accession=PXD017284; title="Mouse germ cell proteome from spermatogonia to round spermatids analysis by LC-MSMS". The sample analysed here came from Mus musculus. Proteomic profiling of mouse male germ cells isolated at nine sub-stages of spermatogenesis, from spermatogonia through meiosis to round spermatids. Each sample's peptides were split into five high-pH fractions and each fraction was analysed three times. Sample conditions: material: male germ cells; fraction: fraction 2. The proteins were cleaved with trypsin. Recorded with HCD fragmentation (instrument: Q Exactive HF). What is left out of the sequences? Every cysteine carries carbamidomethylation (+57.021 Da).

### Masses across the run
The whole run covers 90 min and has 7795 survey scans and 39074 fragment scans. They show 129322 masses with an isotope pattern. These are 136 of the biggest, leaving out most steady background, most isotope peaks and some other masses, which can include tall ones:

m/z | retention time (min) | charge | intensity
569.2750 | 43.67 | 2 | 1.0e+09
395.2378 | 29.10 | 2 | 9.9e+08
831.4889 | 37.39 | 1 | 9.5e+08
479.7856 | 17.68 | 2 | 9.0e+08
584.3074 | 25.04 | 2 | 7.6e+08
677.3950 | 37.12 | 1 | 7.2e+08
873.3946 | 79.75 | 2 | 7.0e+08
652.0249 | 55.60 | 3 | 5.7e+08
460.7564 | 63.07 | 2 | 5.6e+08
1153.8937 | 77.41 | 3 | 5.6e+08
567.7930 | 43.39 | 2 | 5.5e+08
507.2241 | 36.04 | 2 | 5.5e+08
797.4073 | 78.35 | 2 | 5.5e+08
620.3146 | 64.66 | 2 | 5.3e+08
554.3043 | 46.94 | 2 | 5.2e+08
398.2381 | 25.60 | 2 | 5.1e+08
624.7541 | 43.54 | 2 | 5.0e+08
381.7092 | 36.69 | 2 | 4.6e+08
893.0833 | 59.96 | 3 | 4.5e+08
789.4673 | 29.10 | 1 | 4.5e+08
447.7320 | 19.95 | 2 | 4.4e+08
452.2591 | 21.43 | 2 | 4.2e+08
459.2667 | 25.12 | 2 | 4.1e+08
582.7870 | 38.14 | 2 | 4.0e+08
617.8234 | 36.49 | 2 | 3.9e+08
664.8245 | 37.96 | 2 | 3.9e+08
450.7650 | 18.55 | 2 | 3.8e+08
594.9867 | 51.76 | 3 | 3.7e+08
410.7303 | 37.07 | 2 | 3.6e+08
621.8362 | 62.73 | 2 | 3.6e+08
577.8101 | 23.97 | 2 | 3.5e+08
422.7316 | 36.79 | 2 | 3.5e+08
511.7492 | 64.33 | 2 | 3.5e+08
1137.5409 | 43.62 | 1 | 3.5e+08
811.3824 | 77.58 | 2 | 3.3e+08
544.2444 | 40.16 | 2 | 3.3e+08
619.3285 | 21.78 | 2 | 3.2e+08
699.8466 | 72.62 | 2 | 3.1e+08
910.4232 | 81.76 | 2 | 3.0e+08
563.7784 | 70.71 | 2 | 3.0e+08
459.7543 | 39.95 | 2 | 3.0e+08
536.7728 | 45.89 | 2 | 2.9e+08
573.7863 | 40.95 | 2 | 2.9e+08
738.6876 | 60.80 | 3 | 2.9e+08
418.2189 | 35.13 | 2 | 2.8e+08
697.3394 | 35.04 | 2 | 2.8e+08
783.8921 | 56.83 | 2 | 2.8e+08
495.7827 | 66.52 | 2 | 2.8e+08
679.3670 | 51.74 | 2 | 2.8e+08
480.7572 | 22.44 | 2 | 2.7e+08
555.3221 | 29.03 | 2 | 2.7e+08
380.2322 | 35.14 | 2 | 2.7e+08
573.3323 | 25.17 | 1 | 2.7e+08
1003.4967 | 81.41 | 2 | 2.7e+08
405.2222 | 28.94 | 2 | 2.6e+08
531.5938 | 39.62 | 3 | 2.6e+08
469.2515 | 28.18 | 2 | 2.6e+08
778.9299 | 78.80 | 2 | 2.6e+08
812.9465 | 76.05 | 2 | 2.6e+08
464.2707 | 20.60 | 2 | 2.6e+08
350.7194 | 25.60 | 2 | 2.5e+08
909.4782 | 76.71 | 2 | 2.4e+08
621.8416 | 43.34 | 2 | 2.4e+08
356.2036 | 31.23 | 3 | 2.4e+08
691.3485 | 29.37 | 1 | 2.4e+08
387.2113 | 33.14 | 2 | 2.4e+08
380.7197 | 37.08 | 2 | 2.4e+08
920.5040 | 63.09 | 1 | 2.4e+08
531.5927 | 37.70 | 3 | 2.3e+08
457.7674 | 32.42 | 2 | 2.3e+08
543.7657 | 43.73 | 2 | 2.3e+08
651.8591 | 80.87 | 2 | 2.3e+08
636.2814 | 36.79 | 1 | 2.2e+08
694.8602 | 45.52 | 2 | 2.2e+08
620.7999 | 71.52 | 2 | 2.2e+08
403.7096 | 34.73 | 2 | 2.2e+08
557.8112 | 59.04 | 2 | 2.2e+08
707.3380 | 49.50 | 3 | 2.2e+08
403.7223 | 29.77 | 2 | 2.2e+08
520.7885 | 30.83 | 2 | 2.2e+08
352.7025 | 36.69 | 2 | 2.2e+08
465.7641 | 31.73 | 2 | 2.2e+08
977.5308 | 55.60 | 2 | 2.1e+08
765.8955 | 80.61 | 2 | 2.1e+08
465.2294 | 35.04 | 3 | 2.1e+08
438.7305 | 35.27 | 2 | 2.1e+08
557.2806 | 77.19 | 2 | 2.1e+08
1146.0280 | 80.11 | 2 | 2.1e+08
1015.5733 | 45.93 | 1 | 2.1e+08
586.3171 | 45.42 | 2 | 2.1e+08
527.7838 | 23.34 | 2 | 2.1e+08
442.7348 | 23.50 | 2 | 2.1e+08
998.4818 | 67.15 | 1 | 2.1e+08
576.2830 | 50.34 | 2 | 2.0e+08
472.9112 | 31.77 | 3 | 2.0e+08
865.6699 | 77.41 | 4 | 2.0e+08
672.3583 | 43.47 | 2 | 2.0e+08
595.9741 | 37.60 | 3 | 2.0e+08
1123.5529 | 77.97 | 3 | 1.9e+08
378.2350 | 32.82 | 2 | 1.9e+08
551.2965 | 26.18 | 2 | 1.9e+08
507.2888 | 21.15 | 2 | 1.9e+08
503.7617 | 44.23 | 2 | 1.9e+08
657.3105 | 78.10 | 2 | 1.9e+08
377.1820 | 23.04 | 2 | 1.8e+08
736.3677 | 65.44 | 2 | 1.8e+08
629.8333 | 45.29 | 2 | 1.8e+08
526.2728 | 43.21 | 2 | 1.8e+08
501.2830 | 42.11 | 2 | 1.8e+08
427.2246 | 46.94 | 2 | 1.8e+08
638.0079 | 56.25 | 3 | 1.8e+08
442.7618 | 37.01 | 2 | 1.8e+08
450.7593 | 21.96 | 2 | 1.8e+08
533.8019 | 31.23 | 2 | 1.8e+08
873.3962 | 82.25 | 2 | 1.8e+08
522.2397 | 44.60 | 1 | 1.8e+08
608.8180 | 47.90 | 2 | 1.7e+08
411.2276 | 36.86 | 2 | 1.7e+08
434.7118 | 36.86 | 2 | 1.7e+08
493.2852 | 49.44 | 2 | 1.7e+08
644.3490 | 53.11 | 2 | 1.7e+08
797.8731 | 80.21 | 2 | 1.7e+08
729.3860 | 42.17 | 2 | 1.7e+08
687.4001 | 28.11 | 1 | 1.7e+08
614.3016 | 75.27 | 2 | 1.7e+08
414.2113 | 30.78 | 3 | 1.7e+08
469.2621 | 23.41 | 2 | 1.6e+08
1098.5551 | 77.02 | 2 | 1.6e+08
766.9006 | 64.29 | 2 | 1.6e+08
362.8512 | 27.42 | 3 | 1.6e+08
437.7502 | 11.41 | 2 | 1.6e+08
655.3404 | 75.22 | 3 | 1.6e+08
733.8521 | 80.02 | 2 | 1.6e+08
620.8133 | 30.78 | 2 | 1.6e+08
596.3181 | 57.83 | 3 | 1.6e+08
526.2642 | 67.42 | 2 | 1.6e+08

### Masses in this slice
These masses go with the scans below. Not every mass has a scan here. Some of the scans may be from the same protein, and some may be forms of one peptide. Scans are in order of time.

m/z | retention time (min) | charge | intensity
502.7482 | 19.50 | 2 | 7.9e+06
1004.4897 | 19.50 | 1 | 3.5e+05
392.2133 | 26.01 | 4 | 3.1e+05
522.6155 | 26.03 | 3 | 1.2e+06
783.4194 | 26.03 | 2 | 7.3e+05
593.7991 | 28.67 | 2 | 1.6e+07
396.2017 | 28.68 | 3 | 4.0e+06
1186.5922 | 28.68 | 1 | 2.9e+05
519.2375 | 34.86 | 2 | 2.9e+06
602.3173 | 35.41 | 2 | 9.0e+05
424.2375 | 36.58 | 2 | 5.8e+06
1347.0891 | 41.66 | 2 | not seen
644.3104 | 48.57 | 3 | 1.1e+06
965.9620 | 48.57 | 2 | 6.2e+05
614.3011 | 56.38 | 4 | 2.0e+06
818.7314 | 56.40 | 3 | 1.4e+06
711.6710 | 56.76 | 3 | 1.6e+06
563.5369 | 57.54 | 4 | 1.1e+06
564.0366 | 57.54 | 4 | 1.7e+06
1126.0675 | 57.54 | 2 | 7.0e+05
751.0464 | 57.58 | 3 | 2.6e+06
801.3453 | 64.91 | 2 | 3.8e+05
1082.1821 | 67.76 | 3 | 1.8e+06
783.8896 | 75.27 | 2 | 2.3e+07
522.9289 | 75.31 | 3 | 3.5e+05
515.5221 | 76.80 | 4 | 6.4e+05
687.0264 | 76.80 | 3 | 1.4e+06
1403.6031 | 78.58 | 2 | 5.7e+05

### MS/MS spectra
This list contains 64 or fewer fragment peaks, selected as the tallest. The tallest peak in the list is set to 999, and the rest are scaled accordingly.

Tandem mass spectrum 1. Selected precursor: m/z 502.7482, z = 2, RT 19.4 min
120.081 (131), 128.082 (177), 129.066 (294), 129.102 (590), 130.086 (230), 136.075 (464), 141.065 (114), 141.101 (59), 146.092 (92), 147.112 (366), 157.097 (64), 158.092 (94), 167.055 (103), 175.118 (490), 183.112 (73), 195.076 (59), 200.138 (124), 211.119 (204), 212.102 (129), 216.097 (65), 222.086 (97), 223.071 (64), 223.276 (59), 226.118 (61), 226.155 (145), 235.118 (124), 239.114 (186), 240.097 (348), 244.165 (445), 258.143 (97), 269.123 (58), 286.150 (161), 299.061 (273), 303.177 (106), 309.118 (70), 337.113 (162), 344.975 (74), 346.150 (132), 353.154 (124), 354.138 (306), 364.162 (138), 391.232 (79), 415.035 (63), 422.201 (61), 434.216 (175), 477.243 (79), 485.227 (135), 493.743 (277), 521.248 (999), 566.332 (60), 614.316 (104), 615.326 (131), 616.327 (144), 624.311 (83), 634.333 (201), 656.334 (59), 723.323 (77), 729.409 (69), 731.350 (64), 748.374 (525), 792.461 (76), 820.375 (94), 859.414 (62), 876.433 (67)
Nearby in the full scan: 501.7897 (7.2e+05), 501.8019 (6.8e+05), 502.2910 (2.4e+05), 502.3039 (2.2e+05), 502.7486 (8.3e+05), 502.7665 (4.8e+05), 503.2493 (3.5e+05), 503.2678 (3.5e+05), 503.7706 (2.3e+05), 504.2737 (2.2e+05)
Fragment ions: y(1) at 175.118, y(2) at 303.177, y(3) at 434.216, y(4) at 521.248, y(5) at 634.333, y(6) at 748.374, y(7) at 876.433, y(1)-NH3 at 158.092, y(2)-NH3 at 286.150, y(5)-H2O at 616.327, y(6)-NH3 at 731.350, y(7)-NH3 at 859.414, b(2)-H2O at 239.114, b(2)-NH3 at 240.097, b(3)-H2O at 353.154, b(3)-NH3 at 354.138, prec-H2O^2+ at 493.743
Putative peptide: QQNISMQR
Confidence: firm, 99%

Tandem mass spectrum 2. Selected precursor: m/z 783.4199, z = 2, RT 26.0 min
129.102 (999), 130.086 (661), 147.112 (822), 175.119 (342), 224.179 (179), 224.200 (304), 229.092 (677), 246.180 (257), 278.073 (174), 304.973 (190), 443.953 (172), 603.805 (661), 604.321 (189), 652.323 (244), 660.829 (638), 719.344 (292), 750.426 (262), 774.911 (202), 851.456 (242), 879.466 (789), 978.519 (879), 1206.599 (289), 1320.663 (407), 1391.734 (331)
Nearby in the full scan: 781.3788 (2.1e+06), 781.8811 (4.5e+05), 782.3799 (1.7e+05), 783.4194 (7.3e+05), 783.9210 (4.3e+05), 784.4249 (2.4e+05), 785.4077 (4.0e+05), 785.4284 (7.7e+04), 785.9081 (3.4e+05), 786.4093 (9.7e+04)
Fragment ions: y(1) at 147.112, y(2) at 246.180, b(6) at 750.426, b(7) at 879.466, b(8) at 978.519, b(10) at 1206.599, b(10)^2+ at 603.805, b(11) at 1320.663, b(11)^2+ at 660.829, y(1)-H2O at 129.102, y(1)-NH3 at 130.086, y(12)-H2O at 1391.734, b(11)-NH3^2+ at 652.323, prec-NH3^2+ at 774.911, int NN at 229.092
Putative peptide: RLHTLEEVNNNVK
Confidence: firm, 99%

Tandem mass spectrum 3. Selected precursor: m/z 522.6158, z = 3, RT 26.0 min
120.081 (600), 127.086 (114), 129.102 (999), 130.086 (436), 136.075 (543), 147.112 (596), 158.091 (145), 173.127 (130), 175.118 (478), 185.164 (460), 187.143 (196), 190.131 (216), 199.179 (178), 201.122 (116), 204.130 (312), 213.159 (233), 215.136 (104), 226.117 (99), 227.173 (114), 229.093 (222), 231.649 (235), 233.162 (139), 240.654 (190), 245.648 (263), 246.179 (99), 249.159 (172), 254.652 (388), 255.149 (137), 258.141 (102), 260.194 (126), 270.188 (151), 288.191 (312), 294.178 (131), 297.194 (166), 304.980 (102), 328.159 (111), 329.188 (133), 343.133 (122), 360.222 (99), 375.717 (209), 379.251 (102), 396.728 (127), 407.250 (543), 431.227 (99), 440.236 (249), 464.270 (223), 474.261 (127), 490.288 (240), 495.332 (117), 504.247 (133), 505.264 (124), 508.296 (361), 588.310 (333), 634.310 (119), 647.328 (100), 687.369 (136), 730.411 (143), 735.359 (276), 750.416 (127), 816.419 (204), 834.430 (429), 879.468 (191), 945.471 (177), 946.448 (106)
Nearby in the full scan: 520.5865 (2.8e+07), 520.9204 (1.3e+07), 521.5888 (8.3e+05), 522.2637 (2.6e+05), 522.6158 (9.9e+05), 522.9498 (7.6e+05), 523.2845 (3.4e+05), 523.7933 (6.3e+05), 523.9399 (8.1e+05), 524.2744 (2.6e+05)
Same neutral mass as scan 2, at another charge and at about the same time. Shared peaks include that scan's b(6), b(7), y(1) and y(2).
Fragment ions: y(1) at 147.112, y(2) at 246.179, y(3) at 360.222, y(4) at 474.261, y(5) at 588.310, y(6) at 687.369, y(7) at 816.419, y(8) at 945.471, b(2) at 270.188, b(3) at 407.250, b(3)^2+ at 204.130, b(4) at 508.296, b(4)^2+ at 254.652, b(6) at 750.416, b(6)^2+ at 375.717, b(7) at 879.468, b(7)^2+ at 440.236, y(1)-H2O at 129.102, y(1)-NH3 at 130.086, b(2)-NH3^2+ at 127.086, b(4)-H2O at 490.288, b(4)-H2O^2+ at 245.648, b(7)-H2O^2+ at 431.227, a(3) at 379.251, int VNN at 328.159, int NNN at 343.133
Putative peptide: RLHTLEEVNNNVK
Confidence: firm, 99%

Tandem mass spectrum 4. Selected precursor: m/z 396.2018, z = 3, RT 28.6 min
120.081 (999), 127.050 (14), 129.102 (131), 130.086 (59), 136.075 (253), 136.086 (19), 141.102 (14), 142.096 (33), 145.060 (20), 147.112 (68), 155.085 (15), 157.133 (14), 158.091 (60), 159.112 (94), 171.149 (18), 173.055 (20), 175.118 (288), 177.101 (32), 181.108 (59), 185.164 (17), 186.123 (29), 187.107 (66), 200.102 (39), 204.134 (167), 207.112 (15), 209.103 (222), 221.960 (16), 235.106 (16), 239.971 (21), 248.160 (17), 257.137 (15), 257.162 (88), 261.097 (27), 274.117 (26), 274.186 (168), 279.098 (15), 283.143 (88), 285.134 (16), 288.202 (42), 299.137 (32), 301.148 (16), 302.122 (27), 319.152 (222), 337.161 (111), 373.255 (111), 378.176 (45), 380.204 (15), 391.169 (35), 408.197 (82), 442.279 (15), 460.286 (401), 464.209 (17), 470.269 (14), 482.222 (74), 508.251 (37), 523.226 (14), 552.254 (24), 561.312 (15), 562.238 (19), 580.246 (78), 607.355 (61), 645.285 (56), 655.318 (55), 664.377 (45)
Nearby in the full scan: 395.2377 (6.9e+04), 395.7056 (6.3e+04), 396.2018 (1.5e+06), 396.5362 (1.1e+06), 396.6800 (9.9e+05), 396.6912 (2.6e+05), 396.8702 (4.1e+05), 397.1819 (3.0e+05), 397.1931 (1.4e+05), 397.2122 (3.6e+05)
Fragment ions: y(1) at 175.118, y(2) at 274.186, y(3) at 373.255, y(4) at 460.286, y(5) at 607.355, y(6) at 664.377, b(2) at 209.103, b(3) at 337.161, b(4) at 408.197, b(5) at 523.226, b(6) at 580.246, y(1)-NH3 at 158.091, y(2)-NH3 at 257.162, y(4)-H2O at 442.279, b(3)-H2O at 319.152, b(4)-NH3 at 391.169, b(6)-H2O at 562.238, a(2) at 181.108, a(4) at 380.204, a(6) at 552.254, int N[Deamidated]G-CO at 145.060, int SV-CO at 159.112, int N[Deamidated]G at 173.055, int SV at 187.107, int AQ at 200.102, int FS-CO at 207.112, int FS at 235.106, imm(F) at 120.081
Putative peptide: HAQAN[Deamidated]GFSVVR
Confidence: firm, 99%

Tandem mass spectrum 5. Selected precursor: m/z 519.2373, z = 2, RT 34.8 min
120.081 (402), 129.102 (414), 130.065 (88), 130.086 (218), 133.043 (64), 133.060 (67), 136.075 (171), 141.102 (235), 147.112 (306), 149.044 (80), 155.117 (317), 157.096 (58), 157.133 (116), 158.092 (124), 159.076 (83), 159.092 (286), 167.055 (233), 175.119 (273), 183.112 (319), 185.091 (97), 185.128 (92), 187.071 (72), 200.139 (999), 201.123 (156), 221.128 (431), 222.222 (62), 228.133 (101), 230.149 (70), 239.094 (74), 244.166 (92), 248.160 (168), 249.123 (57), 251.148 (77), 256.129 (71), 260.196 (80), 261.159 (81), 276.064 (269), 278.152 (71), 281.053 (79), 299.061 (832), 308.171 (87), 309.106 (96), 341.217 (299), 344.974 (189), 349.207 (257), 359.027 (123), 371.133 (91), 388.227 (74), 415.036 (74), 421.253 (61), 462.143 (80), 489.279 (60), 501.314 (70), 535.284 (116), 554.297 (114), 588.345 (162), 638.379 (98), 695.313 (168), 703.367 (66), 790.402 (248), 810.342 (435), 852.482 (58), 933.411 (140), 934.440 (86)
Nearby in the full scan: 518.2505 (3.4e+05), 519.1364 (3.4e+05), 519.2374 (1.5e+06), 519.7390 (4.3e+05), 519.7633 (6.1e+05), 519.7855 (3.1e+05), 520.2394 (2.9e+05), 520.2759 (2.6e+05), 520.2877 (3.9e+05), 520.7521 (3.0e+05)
Fragment ions: y(1) at 147.112, y(2) at 248.160, y(3) at 349.207, y(4) at 535.284, y(5) at 695.313, y(6) at 810.342, b(2) at 228.133, y(1)-H2O at 129.102, y(1)-NH3 at 130.086, y(2)-H2O at 230.149, a(2) at 200.139, int DCW at 462.143, imm(C(cam)) at 133.043, imm(W) at 159.092
Putative peptide: NIDCWTTK
Confidence: firm, 99%

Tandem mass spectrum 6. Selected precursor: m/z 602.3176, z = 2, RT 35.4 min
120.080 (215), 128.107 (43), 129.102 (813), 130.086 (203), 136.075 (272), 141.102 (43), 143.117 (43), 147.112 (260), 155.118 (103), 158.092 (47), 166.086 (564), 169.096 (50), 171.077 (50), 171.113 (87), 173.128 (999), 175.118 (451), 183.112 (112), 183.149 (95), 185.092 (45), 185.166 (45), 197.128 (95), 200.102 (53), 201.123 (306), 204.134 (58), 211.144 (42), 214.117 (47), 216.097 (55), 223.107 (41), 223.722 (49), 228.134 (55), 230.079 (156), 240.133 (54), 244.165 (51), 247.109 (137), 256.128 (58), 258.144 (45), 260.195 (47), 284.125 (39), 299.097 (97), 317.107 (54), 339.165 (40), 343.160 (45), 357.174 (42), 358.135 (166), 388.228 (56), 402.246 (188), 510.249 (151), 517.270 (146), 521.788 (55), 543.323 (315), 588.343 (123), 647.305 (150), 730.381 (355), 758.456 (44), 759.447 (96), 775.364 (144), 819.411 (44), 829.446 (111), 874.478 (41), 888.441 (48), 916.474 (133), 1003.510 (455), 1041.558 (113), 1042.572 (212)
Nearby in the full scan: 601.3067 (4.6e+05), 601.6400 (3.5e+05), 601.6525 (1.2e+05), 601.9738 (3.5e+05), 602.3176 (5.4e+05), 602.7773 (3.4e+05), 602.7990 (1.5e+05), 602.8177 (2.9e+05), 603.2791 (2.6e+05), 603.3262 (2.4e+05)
Fragment ions: y(1) at 175.118, y(3) at 402.246, y(4) at 517.270, y(6) at 730.381, y(7) at 829.446, y(8) at 916.474, y(9) at 1003.510, b(2) at 201.123, y(1)-NH3 at 158.092, b(2)-H2O at 183.112, b(4)-H2O at 357.174, a(2) at 173.128, int VDQ at 343.160
Putative peptide: SISSVNVDQVR
Confidence: firm, 99%

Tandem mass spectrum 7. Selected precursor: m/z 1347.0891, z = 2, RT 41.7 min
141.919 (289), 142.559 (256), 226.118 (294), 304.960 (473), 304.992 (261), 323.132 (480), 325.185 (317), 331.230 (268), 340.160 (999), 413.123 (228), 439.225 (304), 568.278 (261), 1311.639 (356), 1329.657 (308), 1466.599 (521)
Fragment ions: y(13) at 1466.599, b(3) at 340.160, b(4) at 439.225, b(3)-NH3 at 323.132, int PQ at 226.118, int PQV at 325.185
Putative peptide: NPQVASTWNEVNTNSNTQCGSNNR at M+1
Confidence: tentative, 60%

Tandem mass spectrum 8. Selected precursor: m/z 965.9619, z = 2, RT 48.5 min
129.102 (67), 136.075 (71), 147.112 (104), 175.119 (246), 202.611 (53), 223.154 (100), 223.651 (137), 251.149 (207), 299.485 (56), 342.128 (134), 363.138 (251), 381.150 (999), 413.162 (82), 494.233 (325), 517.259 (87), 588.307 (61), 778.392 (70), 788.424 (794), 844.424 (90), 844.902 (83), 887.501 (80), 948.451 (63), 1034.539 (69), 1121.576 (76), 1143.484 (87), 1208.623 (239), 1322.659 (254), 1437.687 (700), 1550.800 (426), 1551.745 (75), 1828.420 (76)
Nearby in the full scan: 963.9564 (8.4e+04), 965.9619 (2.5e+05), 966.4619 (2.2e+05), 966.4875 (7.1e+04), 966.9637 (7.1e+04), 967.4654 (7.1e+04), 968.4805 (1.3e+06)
Fragment ions: y(1) at 175.119, y(7) at 788.424, y(8) at 887.501, y(10) at 1121.576, y(11) at 1208.623, y(12) at 1322.659, y(13) at 1437.687, y(14) at 1550.800, y(15)^2+ at 844.424, b(3) at 381.150, b(4) at 494.233, b(10) at 1143.484, b(3)-H2O at 363.138, int HL-CO at 223.154, int HL at 251.149
Putative peptide: DQHLN[Deamidated]NSSFVPSTSLQR
Confidence: good, 90%
Not ruled out: DQHLNN[Deamidated]SSFVPSTSLQR (speculative, 5%)
The fragments leave the site open.

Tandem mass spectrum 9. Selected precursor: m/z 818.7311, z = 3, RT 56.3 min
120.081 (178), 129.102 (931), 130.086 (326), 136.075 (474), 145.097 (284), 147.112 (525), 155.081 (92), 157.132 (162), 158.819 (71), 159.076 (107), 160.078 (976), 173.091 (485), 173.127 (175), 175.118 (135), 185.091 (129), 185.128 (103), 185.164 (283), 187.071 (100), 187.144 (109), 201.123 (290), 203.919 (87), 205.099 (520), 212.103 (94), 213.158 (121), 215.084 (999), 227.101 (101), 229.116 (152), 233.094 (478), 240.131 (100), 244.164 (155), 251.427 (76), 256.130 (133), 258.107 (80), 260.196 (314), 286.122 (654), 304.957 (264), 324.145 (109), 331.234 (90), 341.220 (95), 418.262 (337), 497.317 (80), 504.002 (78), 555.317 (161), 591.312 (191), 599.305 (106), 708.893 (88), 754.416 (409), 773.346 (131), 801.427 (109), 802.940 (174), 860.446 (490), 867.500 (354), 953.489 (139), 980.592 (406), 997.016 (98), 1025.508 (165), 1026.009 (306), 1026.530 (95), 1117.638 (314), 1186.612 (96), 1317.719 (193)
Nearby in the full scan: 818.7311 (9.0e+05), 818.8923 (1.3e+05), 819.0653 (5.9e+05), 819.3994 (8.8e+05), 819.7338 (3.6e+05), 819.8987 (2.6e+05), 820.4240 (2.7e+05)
Fragment ions: y(1) at 147.112, y(2) at 260.196, y(3) at 331.234, y(4) at 418.262, y(5) at 555.317, y(7) at 754.416, y(8) at 867.500, y(9) at 980.592, y(10) at 1117.638, y(12) at 1317.719, y(13)^2+ at 708.893, y(15)^2+ at 802.940, y(16)^2+ at 860.446, y(18)^2+ at 953.489, y(19)^2+ at 997.016, y(20)^2+ at 1025.508, b(2) at 233.094, y(1)-H2O at 129.102, y(1)-NH3 at 130.086, y(4)-NH3^2+ at 201.123, b(2)-H2O at 215.084, b(3)-H2O at 286.122, a(2) at 205.099, int TA-CO at 145.097, int TA-H2O at 155.081, int IA-CO at 157.132, int TG at 159.076, int TA at 173.091, int IA at 185.128, int GE at 187.071, y(20)^2+ M+1 at 1026.009
Putative peptide: MTATGSGEN[Deamidated]STVAEHLIAQHSAIK
Confidence: firm, 98%

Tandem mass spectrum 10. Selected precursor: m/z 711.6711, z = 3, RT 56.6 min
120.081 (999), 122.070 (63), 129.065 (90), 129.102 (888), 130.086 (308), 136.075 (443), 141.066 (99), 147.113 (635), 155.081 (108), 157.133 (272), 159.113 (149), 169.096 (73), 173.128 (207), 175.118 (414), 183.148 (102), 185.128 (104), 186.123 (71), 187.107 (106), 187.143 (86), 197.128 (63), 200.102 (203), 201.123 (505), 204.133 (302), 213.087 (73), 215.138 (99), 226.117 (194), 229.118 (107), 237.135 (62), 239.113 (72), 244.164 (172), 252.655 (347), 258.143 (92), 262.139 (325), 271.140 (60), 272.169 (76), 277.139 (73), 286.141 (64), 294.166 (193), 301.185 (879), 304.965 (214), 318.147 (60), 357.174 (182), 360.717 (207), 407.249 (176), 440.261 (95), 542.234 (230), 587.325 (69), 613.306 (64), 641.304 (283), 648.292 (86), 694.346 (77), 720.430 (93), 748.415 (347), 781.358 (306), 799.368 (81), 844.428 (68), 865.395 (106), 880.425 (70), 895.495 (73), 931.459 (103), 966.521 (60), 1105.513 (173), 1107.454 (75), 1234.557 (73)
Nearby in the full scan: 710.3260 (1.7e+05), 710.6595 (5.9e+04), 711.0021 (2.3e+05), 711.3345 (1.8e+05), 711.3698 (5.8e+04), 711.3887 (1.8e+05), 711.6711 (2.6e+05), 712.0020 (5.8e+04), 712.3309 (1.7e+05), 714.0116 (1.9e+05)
Fragment ions: y(1) at 147.113, y(2) at 204.133, y(3) at 301.185, y(6) at 648.292, y(11) at 1107.454, b(2) at 294.166, b(3) at 407.249, b(4)^2+ at 252.655, b(6) at 748.415, b(7) at 895.495, y(1)-H2O at 129.102, y(1)-NH3 at 130.086, y(2)-H2O at 186.123, y(2)-NH3 at 187.107, b(2)-NH3 at 277.139, a(6) at 720.430, imm(F) at 120.081
Putative peptide: HRLPPFFEGN[Deamidated]GTETMDPGK at M+2
Confidence: fair, 80%
Not ruled out: HRLPPFFEGNGTETMDPGK at M+3 (speculative, 5%)
Either deamidation, or the instrument picked a heavier isotope.

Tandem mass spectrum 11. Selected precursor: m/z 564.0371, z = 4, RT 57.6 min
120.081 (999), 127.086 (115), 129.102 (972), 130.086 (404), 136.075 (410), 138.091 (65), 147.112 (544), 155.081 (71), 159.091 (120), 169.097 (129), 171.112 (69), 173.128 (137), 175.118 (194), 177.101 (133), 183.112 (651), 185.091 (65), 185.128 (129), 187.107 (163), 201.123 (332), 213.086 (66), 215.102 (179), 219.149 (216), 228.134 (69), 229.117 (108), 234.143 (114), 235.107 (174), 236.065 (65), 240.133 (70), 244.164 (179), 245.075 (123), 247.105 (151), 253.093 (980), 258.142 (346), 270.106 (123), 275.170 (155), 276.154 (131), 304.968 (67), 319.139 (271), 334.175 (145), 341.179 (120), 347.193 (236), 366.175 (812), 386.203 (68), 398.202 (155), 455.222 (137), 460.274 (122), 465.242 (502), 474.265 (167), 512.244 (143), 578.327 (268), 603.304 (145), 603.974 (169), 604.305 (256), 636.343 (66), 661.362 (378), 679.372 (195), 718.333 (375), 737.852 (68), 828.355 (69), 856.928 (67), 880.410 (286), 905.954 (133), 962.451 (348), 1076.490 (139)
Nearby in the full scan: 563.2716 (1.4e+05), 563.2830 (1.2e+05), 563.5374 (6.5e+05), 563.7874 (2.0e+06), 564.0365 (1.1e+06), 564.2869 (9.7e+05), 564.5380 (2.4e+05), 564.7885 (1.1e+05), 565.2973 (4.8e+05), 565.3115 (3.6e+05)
Fragment ions: y(1) at 147.112, y(2) at 275.170, y(2)^2+ at 138.091, y(4) at 474.265, y(5) at 603.304, y(6) at 718.333, y(8) at 962.451, y(9) at 1076.490, b(2) at 253.093, b(3) at 366.175, b(4) at 465.242, b(5) at 578.327, b(6) at 679.372, y(1)-H2O at 129.102, y(1)-NH3 at 130.086, y(2)-NH3 at 258.142, y(3)-NH3 at 386.203, b(6)-H2O at 661.362, b(12)-H2O^2+ at 636.343, int GP-CO at 127.086, int GP at 155.081, int TV-CO at 173.128, int TV-H2O at 183.112, int PD-CO at 185.091, int TV at 201.123, int PD at 213.086, int DE at 245.075, int GPD at 270.106, int PDK at 341.179, int GPDK at 398.202, int PDKN at 455.222, imm(F) at 120.081, y(5) M+1 at 604.305
Putative peptide: DHIVLTVGPDKNPFDEAQQK at M+2
Confidence: good, 95%

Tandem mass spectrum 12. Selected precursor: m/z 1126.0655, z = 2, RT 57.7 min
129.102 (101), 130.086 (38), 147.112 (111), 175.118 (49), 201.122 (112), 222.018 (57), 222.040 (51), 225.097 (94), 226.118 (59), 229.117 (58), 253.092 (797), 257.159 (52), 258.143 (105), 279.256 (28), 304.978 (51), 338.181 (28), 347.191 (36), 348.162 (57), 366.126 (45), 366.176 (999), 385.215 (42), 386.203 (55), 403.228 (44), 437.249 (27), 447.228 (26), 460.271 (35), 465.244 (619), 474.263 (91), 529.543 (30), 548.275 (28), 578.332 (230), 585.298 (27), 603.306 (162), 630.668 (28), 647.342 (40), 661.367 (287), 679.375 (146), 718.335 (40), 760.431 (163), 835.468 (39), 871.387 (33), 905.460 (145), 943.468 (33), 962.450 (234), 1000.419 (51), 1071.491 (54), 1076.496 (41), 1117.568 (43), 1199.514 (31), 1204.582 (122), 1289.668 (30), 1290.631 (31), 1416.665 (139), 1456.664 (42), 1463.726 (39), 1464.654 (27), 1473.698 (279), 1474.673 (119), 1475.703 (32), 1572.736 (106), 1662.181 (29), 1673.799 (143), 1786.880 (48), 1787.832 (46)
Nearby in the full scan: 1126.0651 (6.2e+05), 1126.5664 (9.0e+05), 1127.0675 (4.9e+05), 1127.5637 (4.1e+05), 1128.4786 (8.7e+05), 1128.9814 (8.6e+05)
Fragment ions: y(1) at 147.112, y(3) at 403.228, y(4) at 474.263, y(5) at 603.306, y(6) at 718.335, y(8) at 962.450, y(9) at 1076.496, y(10) at 1204.582, y(12) at 1416.665, y(13) at 1473.698, y(14) at 1572.736, y(15) at 1673.799, y(16) at 1786.880, y(17)^2+ at 943.468, b(2) at 253.092, b(3) at 366.176, b(4) at 465.244, b(5) at 578.332, b(6) at 679.375, b(8) at 835.468, b(12) at 1289.668, y(1)-H2O at 129.102, y(1)-NH3 at 130.086, y(2)-H2O at 257.159, y(2)-NH3 at 258.143, y(3)-H2O at 385.215, y(3)-NH3 at 386.203, y(5)-H2O at 585.298, y(13)-NH3 at 1456.664, b(3)-H2O at 348.162, b(4)-H2O at 447.228, b(6)-H2O at 661.367, b(7)-H2O at 760.431, a(2) at 225.097, a(3) at 338.181, a(4) at 437.249, prec-NH3^2+ at 1117.568, int TV at 201.122
Putative peptide: DHIVLTVGPDKNPFDEAQQK
Confidence: firm, 99%

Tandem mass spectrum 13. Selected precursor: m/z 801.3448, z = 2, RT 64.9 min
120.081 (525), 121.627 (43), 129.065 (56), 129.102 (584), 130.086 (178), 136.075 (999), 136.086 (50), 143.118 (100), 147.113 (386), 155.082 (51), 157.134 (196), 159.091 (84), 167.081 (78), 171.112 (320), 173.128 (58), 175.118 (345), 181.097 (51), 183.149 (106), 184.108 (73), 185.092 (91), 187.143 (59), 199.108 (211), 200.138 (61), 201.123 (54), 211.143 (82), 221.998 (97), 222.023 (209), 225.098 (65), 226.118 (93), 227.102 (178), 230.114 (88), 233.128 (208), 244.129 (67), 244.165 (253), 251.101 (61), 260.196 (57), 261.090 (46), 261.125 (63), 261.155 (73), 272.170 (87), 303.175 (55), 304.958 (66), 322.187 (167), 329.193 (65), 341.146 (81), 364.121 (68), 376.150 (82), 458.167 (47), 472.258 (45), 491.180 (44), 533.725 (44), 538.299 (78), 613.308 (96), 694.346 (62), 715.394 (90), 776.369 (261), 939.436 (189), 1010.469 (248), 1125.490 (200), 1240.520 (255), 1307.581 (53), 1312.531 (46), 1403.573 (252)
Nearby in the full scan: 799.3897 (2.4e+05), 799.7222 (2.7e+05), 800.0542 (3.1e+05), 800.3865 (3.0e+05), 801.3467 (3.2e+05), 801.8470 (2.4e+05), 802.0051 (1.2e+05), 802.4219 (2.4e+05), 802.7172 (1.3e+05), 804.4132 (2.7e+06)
Fragment ions: y(1) at 175.118, y(3) at 303.175, y(5) at 613.308, y(6) at 776.369, y(7) at 939.436, y(8) at 1010.469, y(9) at 1125.490, y(10) at 1240.520, y(11) at 1403.573, b(2) at 199.108, b(2)-H2O at 181.097, a(2) at 171.112, int GA at 129.065, int PYD at 376.150, imm(F) at 120.081, imm(Y) at 136.075
Putative peptide: TPYDDAYYFYGAR
Confidence: firm, 99%

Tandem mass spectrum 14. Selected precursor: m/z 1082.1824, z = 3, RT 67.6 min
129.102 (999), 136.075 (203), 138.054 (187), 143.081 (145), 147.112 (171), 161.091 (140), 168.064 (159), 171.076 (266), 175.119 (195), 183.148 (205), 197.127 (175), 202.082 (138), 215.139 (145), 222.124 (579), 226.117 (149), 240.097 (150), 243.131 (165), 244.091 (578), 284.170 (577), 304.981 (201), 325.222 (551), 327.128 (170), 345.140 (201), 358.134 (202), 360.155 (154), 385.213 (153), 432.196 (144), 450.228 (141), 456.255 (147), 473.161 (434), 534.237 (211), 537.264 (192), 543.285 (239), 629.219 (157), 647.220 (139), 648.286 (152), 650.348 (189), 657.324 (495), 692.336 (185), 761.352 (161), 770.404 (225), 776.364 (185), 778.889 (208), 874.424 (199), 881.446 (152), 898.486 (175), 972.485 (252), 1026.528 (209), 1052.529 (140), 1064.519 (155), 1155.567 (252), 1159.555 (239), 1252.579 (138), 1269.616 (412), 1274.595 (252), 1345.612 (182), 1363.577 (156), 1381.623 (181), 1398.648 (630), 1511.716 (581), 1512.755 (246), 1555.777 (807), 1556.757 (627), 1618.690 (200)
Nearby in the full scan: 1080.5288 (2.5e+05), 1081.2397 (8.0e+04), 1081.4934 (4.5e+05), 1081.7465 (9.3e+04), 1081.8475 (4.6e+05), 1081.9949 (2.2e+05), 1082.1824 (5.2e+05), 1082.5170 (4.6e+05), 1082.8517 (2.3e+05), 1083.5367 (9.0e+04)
Fragment ions: y(1) at 147.112, y(2) at 284.170, y(3) at 385.213, y(4) at 456.255, y(5) at 543.285, y(6) at 657.324, y(7) at 770.404, y(8) at 898.486, y(9) at 1026.528, y(10) at 1155.567, y(11) at 1269.616, y(12) at 1398.648, y(13) at 1511.716, b(3) at 358.134, b(4) at 473.161, b(6) at 647.220, b(14) at 1618.690, y(1)-H2O at 129.102, y(8)-NH3 at 881.446, y(11)-NH3 at 1252.579, y(12)-NH3 at 1381.623, b(6)-H2O at 629.219, a(2) at 202.082, int PV at 197.127, int LE-CO at 215.139, int LE at 243.131, int DQ at 244.091, int PVK at 325.222, int PCYL at 534.237, imm(Y) at 136.075
Putative peptide: NDQDSSPVKPCYLNILENEQQLNSATHK at M+2
Confidence: firm, 99%

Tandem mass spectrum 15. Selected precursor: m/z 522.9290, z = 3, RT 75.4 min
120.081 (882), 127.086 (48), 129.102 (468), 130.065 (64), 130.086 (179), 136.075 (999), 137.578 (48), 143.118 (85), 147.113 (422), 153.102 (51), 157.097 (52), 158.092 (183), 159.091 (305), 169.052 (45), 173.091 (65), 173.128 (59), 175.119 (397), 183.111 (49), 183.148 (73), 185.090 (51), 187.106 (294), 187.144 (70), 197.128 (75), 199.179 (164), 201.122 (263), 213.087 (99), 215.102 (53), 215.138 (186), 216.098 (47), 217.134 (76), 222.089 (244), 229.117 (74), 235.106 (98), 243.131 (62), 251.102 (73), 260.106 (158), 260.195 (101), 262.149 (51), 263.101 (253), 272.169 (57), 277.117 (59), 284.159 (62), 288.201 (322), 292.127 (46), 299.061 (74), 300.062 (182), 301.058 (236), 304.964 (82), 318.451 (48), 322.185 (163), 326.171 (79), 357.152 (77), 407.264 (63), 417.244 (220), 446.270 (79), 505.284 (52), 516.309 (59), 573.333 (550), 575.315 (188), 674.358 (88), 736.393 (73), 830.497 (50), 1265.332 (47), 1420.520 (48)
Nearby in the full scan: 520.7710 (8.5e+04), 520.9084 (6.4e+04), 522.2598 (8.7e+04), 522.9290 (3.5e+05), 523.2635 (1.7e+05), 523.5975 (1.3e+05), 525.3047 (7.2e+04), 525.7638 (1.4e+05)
Fragment ions: y(1) at 175.119, y(2) at 288.201, y(3) at 417.244, y(4) at 516.309, y(5) at 573.333, y(6) at 736.393, y(1)-NH3 at 158.092, b(3)-H2O at 357.152, imm(Y) at 136.075, imm(W) at 159.091
Putative peptide: WSTLVEDYGVELR
Confidence: firm, 99%

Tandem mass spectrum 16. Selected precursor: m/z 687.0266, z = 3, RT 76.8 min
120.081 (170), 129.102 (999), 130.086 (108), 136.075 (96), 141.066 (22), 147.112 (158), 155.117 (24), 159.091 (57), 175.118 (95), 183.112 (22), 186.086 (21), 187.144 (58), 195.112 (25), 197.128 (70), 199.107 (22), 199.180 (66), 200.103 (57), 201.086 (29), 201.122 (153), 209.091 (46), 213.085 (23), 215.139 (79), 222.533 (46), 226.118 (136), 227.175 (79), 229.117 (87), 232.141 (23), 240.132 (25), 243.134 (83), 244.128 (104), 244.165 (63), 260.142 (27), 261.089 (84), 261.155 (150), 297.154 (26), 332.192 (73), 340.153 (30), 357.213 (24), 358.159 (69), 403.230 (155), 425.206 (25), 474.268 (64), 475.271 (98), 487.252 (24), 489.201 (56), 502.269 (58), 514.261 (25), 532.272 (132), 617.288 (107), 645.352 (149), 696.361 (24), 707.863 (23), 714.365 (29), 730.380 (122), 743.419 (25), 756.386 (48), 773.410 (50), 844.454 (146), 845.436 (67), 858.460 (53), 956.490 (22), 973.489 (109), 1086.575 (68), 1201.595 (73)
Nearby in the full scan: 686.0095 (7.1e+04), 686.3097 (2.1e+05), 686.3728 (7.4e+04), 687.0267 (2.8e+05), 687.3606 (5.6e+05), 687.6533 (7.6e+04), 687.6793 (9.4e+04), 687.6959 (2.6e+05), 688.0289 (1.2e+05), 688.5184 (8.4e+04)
Fragment ions: y(1) at 147.112, y(2) at 261.155, y(3) at 332.192, y(4) at 403.230, y(5) at 532.272, y(6) at 645.352, y(7) at 773.410, y(8) at 844.454, y(11) at 1201.595, b(2) at 260.142, b(4) at 502.269, b(5) at 617.288, b(6) at 730.380, b(7) at 858.460, b(8) at 973.489, b(8)^2+ at 487.252, b(9) at 1086.575, b(12)^2+ at 707.863, y(1)-H2O at 129.102, y(1)-NH3 at 130.086, y(2)-NH3 at 244.128, y(5)-H2O at 514.261, y(7)-NH3 at 756.386, b(8)-NH3 at 956.490, int DLK at 357.213, int EID at 358.159, int MEID at 489.201
Putative peptide: KMEIDLKDLEAQIEAANK
Confidence: firm, 99%

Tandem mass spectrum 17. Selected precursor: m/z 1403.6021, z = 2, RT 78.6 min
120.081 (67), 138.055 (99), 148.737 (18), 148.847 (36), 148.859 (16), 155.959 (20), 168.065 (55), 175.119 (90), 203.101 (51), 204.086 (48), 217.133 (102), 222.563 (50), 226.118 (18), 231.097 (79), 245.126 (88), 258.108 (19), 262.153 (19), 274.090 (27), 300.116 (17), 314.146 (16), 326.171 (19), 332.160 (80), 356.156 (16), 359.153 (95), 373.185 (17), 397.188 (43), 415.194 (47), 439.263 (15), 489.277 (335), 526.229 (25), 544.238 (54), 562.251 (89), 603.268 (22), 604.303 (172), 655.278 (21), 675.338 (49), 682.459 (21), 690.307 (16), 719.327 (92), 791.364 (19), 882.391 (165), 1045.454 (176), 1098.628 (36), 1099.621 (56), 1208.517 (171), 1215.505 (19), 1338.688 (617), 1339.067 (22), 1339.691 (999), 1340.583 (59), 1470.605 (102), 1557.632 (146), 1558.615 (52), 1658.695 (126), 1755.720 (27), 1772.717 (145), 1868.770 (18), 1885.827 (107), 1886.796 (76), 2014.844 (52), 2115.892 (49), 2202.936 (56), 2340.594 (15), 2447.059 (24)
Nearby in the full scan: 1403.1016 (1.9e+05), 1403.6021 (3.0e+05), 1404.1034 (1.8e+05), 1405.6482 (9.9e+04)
Fragment ions: y(1) at 175.119, y(5) at 489.277, y(6) at 604.303, y(7) at 719.327, y(8) at 882.391, y(9) at 1045.454, y(10) at 1208.517, y(12) at 1470.605, y(13) at 1557.632, y(14) at 1658.695, y(15) at 1772.717, y(17) at 2014.844, y(18) at 2115.892, y(19) at 2202.936, y(21) at 2447.059, b(2) at 231.097, b(3) at 359.153, b(5) at 603.268, b(6) at 690.307, b(7) at 791.364, y(16)-NH3 at 1868.770, y(21)-NH3^2+ at 1215.505, a(2) at 203.101, int PF-CO at 217.133, int QP at 226.118, int PF at 245.126, int EQ at 258.108, int PFS-H2O at 314.146, int PFS at 332.160, int QPF at 373.185, int PFSTE at 562.251, imm(F) at 120.081
Putative peptide: TEQPFSTELNTSMMYYYDDGTGVR at M+1
Confidence: firm, 99%

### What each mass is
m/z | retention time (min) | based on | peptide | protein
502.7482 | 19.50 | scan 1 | QQNISMQR | Pcm1
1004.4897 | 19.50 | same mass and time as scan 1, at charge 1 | QQNISMQR | Pcm1
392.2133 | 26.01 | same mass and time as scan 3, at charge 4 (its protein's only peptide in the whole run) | RLHTLEEVNNNVK | Gga3 (rests on one peptide)
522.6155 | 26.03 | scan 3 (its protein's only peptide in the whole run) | RLHTLEEVNNNVK | Gga3 (rests on one peptide)
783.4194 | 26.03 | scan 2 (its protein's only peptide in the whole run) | RLHTLEEVNNNVK | Gga3 (rests on one peptide)
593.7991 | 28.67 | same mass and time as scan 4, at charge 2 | HAQAN[Deamidated]GFSVVR | Metap1
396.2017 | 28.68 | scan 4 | HAQAN[Deamidated]GFSVVR | Metap1
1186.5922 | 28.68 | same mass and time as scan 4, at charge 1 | HAQAN[Deamidated]GFSVVR | Metap1
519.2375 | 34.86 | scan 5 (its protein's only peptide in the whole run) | NIDCWTTK | Tmem87b (rests on one peptide)
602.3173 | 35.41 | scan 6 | SISSVNVDQVR | Cspp1
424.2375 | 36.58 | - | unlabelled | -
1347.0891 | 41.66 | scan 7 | NPQVASTWNEVNTNSNTQCGSNNR at M+1 (uncertain) | Pcm1, if the peptide is right
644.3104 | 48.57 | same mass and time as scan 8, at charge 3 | DQHLN[Deamidated]NSSFVPSTSLQR (site uncertain) | Pcm1
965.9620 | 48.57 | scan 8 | DQHLN[Deamidated]NSSFVPSTSLQR (site uncertain) | Pcm1
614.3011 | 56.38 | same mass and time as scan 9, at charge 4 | MTATGSGEN[Deamidated]STVAEHLIAQHSAIK | Cops6
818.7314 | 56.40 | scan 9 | MTATGSGEN[Deamidated]STVAEHLIAQHSAIK | Cops6
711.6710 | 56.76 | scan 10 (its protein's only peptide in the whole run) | HRLPPFFEGN[Deamidated]GTETMDPGK at M+2 (uncertain) | Riox2 (rests on one peptide)
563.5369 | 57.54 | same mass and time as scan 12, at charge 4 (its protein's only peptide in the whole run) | DHIVLTVGPDKNPFDEAQQK | Riox2 (rests on one peptide)
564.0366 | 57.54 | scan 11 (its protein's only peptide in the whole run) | DHIVLTVGPDKNPFDEAQQK at M+2 | Riox2 (rests on one peptide)
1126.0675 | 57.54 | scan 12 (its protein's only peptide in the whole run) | DHIVLTVGPDKNPFDEAQQK | Riox2 (rests on one peptide)
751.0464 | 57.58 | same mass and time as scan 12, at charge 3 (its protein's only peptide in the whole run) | DHIVLTVGPDKNPFDEAQQK | Riox2 (rests on one peptide)
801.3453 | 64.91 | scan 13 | TPYDDAYYFYGAR | Cspp1
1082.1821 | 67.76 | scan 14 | NDQDSSPVKPCYLNILENEQQLNSATHK at M+2 | Pcm1
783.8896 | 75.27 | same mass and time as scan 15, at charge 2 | WSTLVEDYGVELR | Psmd12
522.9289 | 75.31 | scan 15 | WSTLVEDYGVELR | Psmd12
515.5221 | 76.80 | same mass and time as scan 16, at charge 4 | KMEIDLKDLEAQIEAANK | Myh10
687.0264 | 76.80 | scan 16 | KMEIDLKDLEAQIEAANK | Myh10
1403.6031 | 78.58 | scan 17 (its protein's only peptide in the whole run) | TEQPFSTELNTSMMYYYDDGTGVR at M+1 | Larp1b (rests on one peptide)

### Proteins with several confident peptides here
- Scans 1, 8 and 14: 3 peptides of Pericentriolar material 1 protein (Pcm1, Q9R0L6). These scans cover residues 422-438, 970-977 and 1863-1890 of its 2025 residues. Scan 7 may belong here too.
- Scans 6 and 13: 2 peptides of Centrosome and spindle pole associated protein 1 (Cspp1, B2RX88). These scans cover residues 497-509 and 1105-1115 of its 1205 residues.
- Scans 10, 11 and 12: 2 peptides of Ribosomal oxygenase 2 (Riox2, Q8CD15). These scans cover residues 337-355 and 370-389 of its 465 residues.